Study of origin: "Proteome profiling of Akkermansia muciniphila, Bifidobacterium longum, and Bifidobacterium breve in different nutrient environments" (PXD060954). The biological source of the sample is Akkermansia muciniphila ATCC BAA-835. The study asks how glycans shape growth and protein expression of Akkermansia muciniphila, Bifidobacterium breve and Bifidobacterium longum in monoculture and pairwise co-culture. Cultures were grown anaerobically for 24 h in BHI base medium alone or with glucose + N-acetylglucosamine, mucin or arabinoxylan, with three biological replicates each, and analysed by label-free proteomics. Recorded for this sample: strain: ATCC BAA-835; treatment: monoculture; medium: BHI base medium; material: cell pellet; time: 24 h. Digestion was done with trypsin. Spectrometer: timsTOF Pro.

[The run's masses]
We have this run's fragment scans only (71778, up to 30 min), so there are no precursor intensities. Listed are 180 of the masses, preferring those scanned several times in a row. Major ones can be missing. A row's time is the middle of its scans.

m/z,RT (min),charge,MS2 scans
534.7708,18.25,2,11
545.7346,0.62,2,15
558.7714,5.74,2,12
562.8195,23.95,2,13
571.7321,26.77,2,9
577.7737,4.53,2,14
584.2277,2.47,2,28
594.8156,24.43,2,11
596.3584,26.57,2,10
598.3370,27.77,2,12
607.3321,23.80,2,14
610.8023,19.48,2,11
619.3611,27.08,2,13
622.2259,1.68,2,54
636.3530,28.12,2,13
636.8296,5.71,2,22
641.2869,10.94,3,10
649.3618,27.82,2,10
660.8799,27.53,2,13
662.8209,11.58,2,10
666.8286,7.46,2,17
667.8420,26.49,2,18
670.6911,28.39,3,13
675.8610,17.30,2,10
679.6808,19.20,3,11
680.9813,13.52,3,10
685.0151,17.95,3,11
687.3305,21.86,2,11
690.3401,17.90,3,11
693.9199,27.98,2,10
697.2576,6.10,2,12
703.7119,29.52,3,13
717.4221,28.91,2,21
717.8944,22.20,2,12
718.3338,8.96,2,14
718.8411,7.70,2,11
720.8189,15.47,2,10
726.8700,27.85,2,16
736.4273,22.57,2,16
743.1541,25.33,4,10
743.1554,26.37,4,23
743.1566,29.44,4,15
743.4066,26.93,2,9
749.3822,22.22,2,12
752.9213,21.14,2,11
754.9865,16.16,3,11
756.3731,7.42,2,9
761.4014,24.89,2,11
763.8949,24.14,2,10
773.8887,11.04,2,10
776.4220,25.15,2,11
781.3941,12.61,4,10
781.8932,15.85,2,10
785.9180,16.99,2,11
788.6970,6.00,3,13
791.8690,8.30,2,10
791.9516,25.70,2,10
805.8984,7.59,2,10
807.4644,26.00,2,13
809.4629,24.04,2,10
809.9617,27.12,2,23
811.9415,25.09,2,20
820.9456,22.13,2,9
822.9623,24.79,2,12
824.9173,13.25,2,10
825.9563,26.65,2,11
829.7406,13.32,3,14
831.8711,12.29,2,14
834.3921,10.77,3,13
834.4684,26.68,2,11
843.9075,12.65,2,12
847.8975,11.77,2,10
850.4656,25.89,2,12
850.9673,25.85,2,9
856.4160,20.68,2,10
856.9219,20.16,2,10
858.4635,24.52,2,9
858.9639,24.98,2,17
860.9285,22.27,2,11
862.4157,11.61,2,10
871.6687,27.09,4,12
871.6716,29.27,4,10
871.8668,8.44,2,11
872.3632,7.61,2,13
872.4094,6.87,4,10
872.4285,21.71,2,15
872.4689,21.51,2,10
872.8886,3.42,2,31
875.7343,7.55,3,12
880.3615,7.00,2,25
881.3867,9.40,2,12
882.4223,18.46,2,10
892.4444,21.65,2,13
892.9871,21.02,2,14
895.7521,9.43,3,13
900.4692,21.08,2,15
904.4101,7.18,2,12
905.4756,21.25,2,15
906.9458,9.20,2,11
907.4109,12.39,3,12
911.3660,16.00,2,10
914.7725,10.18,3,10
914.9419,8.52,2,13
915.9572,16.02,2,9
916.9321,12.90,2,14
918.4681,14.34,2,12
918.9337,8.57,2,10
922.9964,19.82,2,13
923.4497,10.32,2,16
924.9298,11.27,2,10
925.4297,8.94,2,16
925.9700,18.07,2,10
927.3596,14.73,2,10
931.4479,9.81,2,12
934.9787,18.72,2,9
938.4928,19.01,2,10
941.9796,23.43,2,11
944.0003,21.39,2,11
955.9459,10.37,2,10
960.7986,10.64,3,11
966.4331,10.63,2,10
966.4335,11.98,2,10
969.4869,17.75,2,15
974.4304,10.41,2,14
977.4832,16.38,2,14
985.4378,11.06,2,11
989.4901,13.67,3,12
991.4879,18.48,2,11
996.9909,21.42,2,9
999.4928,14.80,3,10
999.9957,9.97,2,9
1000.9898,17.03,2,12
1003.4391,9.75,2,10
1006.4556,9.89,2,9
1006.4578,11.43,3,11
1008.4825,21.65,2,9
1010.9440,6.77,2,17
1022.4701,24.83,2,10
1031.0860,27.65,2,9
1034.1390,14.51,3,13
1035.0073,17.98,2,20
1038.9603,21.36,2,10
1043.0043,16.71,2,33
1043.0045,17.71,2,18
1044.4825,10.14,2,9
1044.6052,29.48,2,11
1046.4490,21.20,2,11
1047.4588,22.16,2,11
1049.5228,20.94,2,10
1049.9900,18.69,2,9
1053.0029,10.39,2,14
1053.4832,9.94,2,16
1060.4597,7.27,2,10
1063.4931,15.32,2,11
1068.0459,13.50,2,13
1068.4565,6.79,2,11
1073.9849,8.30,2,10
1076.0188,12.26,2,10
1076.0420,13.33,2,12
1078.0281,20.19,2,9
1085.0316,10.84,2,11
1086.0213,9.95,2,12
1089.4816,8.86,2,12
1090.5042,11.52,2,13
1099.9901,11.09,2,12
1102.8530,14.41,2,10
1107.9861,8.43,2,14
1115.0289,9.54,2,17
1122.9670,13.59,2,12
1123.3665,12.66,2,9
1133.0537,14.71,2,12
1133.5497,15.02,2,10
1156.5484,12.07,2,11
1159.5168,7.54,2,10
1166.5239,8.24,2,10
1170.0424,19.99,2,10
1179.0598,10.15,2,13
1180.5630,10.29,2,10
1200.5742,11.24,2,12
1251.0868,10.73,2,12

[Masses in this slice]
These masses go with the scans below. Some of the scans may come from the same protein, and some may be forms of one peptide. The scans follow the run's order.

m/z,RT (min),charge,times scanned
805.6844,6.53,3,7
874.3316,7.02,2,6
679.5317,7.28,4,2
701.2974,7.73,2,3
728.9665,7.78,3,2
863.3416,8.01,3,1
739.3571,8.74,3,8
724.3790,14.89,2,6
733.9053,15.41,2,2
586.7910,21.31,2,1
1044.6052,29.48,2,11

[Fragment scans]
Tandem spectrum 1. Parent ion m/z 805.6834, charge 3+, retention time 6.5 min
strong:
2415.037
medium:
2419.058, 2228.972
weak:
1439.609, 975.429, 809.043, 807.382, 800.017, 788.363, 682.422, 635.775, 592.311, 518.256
Sequence: no peptide assigned

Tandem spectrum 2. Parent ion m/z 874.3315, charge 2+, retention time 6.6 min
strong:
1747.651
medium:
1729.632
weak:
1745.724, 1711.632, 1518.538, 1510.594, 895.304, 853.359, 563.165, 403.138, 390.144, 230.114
Sequence: C[Carbamidomethyl]QNC[Carbamidomethyl]GSSTPGHTAC[Carbamidomethyl]PN - good
From: Large ribosomal subunit protein bL32 (rpmF, B2UMG0)
Assigned peaks: y2 230.11, y3 390.14, b3 403.14, b4 563.17, y8 853.36, b8 895.30, b14 1518.54, parent 1747.65

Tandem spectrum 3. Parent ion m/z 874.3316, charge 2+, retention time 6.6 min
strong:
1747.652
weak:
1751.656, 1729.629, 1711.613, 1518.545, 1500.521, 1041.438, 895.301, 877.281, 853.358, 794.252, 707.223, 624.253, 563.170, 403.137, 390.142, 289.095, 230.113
The same precursor as scan 2 and at about the same time. Shared peaks include scan 2's b3, b4, b8, b14, y2, y3 and y8.
Sequence: C[Carbamidomethyl]QNC[Carbamidomethyl]GSSTPGHTAC[Carbamidomethyl]PN - firm
From: Large ribosomal subunit protein bL32 (rpmF, B2UMG0)
Assigned peaks: y2 230.11, b2 289.10, y3 390.14, b3 403.14, b4 563.17, internal-PGHTAC[Carbamidomethyl] 624.25, b6 707.22, b7 794.25, y8 853.36, b8-H2O 877.28, b8 895.30, y10 1041.44, b14 1518.55, parent 1747.65

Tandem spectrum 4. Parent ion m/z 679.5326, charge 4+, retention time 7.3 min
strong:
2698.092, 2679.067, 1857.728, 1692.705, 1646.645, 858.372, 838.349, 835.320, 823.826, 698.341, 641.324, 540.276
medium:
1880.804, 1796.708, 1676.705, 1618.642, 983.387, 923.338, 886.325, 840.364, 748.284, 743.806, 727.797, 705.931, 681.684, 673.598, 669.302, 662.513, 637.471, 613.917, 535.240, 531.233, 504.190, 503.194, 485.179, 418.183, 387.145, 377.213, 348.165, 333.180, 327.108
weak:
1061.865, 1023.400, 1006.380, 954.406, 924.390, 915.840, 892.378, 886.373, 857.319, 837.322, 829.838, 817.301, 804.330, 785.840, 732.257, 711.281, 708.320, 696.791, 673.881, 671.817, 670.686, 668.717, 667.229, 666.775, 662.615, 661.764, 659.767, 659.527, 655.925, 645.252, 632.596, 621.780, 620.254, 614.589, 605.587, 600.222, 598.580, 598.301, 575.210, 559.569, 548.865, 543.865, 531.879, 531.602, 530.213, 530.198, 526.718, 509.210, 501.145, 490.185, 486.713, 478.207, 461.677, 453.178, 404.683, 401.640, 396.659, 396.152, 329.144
Sequence: KC[Carbamidomethyl]QNC[Carbamidomethyl]GSSTPGHTAC[Carbamidomethyl]PNC[Carbamidomethyl]GTYTTR - firm
From: Large ribosomal subunit protein bL32 (rpmF, B2UMG0)
Assigned peaks: y3 377.21, b8++ 461.68, y8-NH3++ 478.21, y8++ 486.71, b9-H2O++ 503.19, y9-NH3++ 526.72, internal-PNC[Carbamidomethyl]GT 530.20, b4 531.23, y9++ 535.24, y4 540.28, y5 641.32, y6 698.34, b14++ 743.81, b6 748.28, b7-H2O 817.30, b15++ 823.83, b7 835.32, y15-NH3++ 838.35, y7-H2O 840.36, y7 858.37, y8-H2O 954.41, b9-NH3 1006.38, b9 1023.40, a15 1618.64, b15 1646.65, y15 1692.71, b17 1857.73, y17 1880.80

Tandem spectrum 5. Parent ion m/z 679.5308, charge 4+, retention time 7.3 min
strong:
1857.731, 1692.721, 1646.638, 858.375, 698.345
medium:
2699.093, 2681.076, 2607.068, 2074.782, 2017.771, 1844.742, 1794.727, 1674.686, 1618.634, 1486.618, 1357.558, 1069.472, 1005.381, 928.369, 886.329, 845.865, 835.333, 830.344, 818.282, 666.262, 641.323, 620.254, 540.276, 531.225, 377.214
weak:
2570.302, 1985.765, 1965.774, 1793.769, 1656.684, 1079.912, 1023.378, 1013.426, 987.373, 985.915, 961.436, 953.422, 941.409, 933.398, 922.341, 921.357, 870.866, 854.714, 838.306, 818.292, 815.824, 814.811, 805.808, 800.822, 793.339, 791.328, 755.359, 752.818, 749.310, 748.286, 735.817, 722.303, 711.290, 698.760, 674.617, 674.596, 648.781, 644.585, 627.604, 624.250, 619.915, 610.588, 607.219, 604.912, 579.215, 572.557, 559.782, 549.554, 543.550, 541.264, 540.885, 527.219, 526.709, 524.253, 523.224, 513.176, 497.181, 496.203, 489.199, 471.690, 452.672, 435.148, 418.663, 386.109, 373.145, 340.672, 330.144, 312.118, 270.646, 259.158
The same precursor as scan 4 and at about the same time. Recurring here: that scan's b15, b17, y3, y4, y5, y6, y7 and y15.
Sequence: KC[Carbamidomethyl]QNC[Carbamidomethyl]GSSTPGHTAC[Carbamidomethyl]PNC[Carbamidomethyl]GTYTTR - firm
From: Large ribosomal subunit protein bL32 (rpmF, B2UMG0)
Assigned peaks: y4++ 270.65, y6-H2O++ 340.67, y3 377.21, b8-H2O++ 452.67, b14+++ 496.20, b4 531.23, y4 540.28, b15+++ 549.55, b17+++ 619.92, b17+++ 13C 620.25, internal-PGHTAC[Carbamidomethyl] 624.25, y17+++ 627.60, y5 641.32, y6 698.35, b6 748.29, b15-H2O++ 814.81, b7-NH3 818.29, y7 858.38, b8 922.34, b9-H2O 1005.38, y9 1069.47, b20-NH3++ 1079.91, b14 1486.62, b15 1646.64, y15-H2O 1674.69, y15 1692.72, y16 1793.77, b17 1857.73, b18 2017.77, b19 2074.78

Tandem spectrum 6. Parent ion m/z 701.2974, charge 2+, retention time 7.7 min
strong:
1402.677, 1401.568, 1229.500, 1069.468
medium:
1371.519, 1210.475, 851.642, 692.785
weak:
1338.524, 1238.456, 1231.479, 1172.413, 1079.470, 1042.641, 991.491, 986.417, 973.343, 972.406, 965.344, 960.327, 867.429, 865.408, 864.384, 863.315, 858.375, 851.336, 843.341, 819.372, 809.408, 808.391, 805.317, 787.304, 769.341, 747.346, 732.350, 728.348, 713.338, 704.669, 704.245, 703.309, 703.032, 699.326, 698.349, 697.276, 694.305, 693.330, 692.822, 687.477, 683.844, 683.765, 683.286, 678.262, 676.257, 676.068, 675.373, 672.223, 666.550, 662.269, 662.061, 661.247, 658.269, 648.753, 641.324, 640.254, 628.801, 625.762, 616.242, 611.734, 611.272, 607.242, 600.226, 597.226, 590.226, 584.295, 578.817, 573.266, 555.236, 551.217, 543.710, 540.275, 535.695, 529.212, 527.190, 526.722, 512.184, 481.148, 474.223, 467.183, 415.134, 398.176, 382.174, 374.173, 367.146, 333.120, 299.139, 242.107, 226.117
Relative to scan 5, the neutral mass is about 1313.51 Da lighter. Recurring here: scan 5's y4, y5, y6, y7 and y9. Moved by the same mass: scan 5's b15 to 333.12 (b3 here), b18 to 704.25 (b6 here).
Sequence: TAC[Carbamidomethyl]PNC[Carbamidomethyl]GTYTTR - firm
From: Large ribosomal subunit protein bL32 (rpmF, B2UMG0)
Assigned peaks: b3 333.12, y9-NH3++ 526.72, b5-NH3 527.19, y4 540.28, y5 641.32, parent-NH3++ 692.79, y6 698.35, b6 704.25, y7 858.38, y8 972.41, y9 1069.47, y10 1229.50

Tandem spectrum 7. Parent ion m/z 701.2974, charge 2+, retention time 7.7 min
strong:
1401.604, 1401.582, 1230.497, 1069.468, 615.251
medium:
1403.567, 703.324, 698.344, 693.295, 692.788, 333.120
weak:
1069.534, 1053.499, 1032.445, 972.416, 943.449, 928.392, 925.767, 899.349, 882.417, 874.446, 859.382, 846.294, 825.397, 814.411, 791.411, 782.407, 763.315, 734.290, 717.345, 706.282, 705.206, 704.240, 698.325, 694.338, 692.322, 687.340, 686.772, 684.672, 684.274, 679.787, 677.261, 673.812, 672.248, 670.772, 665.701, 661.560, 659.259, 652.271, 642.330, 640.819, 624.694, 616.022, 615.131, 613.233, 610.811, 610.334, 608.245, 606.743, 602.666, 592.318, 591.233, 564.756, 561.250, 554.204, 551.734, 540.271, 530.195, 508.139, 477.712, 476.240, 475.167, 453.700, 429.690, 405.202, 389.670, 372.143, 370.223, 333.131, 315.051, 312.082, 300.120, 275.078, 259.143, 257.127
Same precursor as scan 6 and at about the same time. The peaks in common include that scan's b3, b6, y4, y6, y8 and y9.
Sequence: TAC[Carbamidomethyl]PNC[Carbamidomethyl]GTYTTR - firm
From: Large ribosomal subunit protein bL32 (rpmF, B2UMG0)
Assigned peaks: b3 333.12, y7++ 429.69, y4 540.27, y10-NH3++ 606.74, y10++ 615.25, y6 698.34, b6 704.24, y8 972.42, y9 1069.47, parent 1401.58

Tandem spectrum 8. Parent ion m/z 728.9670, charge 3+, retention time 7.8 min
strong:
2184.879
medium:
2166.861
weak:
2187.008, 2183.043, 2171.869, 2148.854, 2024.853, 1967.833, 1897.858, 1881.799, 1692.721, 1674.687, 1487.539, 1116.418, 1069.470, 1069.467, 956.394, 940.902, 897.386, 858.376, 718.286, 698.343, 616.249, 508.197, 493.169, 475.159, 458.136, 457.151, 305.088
Compared with scan 5, this peptide measures about 530.21 Da lighter. Recurring here: scan 5's y6, y7, y9 and y15. Shifted by that mass: scan 5's b14 to 956.39 (b10 here), b15 to 1116.42 (b11 here), b18 to 1487.54 (b14 here).
Sequence: C[Carbamidomethyl]GSSTPGHTAC[Carbamidomethyl]PNC[Carbamidomethyl]GTYTTR - good
From: Large ribosomal subunit protein bL32 (rpmF, B2UMG0)
Assigned peaks: b3 305.09, b5-H2O 475.16, b5 493.17, y6 698.34, y7 858.38, y16++ 897.39, y17++ 940.90, b10 956.39, y9 1069.47, b11 1116.42, b14 1487.54, y15 1692.72, y18 1967.83, y19 2024.85, parent 2184.88

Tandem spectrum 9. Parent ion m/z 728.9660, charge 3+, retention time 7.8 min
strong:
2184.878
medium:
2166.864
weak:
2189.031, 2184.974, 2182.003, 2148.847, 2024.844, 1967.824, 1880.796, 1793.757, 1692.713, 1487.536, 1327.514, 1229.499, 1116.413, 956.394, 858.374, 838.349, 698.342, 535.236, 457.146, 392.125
Same precursor as scan 8 and at about the same time. The peaks in common include scan 8's b10, b11, b14, y6, y7, y15, y18 and y19.
Sequence: C[Carbamidomethyl]GSSTPGHTAC[Carbamidomethyl]PNC[Carbamidomethyl]GTYTTR - good
From: Large ribosomal subunit protein bL32 (rpmF, B2UMG0)
Assigned peaks: b4 392.13, y9++ 535.24, y6 698.34, y15-NH3++ 838.35, y7 858.37, b10 956.39, b11 1116.41, y10 1229.50, b13 1327.51, b14 1487.54, y15 1692.71, y16 1793.76, y17 1880.80, y18 1967.82, y19 2024.84, parent 2184.88

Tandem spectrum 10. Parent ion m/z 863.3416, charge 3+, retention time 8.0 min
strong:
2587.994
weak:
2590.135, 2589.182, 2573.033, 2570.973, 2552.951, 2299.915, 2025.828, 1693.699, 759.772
Sequence: C[Carbamidomethyl]QNC[Carbamidomethyl]GSSTPGHTAC[Carbamidomethyl]PNC[Carbamidomethyl]GTYTTR at M+1 - speculative; C[Carbamidomethyl]QNC[Carbamidomethyl]GSSTPGHTAC[Carbamidomethyl]PN[Deamidated]C[Carbamidomethyl]GTYTTR - speculative
From: Large ribosomal subunit protein bL32 (rpmF, B2UMG0), if the peptide is right
Assigned peaks under the best match: b14++ 759.77

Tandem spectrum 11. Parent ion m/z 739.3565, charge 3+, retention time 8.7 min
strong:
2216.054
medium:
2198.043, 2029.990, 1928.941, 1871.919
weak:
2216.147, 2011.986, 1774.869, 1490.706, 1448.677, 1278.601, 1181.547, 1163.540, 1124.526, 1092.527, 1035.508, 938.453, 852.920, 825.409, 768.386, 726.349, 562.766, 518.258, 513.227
Sequence: no reliable match

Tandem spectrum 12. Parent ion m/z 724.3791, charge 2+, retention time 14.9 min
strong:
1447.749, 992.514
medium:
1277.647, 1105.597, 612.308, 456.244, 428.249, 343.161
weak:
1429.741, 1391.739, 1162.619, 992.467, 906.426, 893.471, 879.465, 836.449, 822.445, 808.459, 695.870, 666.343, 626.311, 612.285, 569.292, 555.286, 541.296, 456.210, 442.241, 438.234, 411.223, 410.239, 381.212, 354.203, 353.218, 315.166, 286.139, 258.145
Sequence: unknown

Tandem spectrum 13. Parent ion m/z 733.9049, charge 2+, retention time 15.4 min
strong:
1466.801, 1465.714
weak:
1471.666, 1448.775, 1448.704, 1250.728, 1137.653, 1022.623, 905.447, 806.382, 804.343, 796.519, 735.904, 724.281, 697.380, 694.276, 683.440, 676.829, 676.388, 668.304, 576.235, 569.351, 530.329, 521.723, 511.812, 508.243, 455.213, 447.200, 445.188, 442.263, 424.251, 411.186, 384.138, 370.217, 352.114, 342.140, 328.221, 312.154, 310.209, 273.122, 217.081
Sequence: unassigned

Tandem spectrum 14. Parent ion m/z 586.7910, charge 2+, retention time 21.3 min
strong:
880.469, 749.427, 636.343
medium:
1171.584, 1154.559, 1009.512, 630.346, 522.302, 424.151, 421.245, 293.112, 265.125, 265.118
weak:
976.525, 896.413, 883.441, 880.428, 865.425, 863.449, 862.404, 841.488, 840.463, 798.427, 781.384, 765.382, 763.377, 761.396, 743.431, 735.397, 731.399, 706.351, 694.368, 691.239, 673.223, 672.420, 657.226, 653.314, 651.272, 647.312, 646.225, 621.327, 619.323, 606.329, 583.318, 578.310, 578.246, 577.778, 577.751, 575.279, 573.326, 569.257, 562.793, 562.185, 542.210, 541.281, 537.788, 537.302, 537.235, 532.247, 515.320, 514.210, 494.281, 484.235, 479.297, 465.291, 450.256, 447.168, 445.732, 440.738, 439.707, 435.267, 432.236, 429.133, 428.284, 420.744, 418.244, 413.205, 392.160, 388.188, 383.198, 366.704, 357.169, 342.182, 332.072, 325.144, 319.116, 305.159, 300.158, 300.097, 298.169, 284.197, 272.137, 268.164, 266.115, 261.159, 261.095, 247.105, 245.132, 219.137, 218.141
Sequence: YEMLNSLFR - firm
From: YhcH/YjgK/YiaL family protein (Amuc_1811, B2UN18)
Assigned peaks: internal-ML 245.13, internal-LF 261.16, a2 265.12, b2 293.11, y2-NH3 305.16, y6-NH3++ 366.70, y3-NH3 418.24, b3 424.15, y3 435.27, y7++ 440.74, y4 522.30, b4 537.24, parent-H2O++ 577.78, y5-NH3 619.32, y5 636.34, b5 651.27, y6 749.43, y7 880.47, y8 1009.51

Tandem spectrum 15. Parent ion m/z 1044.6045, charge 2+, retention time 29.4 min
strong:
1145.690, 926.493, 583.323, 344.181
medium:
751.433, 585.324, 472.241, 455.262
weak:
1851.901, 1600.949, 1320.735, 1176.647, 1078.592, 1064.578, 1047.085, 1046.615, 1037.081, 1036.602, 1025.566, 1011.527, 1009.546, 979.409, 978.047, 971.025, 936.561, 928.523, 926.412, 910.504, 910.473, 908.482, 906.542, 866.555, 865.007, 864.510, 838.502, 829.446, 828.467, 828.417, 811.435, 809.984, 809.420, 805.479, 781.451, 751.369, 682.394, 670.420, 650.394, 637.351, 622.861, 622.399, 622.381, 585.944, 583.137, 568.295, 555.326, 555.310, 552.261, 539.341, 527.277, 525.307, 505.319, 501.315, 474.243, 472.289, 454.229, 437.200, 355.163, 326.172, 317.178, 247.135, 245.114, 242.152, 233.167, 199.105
Sequence: unassigned

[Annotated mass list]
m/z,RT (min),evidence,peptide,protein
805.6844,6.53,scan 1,unknown,-
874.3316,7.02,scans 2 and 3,C[Carbamidomethyl]QNC[Carbamidomethyl]GSSTPGHTAC[Carbamidomethyl]PN,rpmF
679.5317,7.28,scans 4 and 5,KC[Carbamidomethyl]QNC[Carbamidomethyl]GSSTPGHTAC[Carbamidomethyl]PNC[Carbamidomethyl]GTYTTR,rpmF
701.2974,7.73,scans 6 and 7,TAC[Carbamidomethyl]PNC[Carbamidomethyl]GTYTTR,rpmF
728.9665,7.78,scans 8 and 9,C[Carbamidomethyl]GSSTPGHTAC[Carbamidomethyl]PNC[Carbamidomethyl]GTYTTR,rpmF
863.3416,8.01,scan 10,C[Carbamidomethyl]QNC[Carbamidomethyl]GSSTPGHTAC[Carbamidomethyl]PNC[Carbamidomethyl]GTYTTR at M+1 (only a guess),"rpmF, if the peptide is right"
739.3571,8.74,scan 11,unknown,-
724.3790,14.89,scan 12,unknown,-
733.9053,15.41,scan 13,unknown,-
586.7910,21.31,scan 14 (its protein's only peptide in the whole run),YEMLNSLFR,YhcH/YjgK/YiaL family protein (B2UN18) (rests on one peptide)
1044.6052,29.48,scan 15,unknown,-

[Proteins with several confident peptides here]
- Scans 2, 3, 4, 5, 6, 7, 8 and 9: 4 peptides of Large ribosomal subunit protein bL32 (rpmF, B2UMG0). These scans cover residues 29-52 of its 63 residues. Scan 10 may belong here too.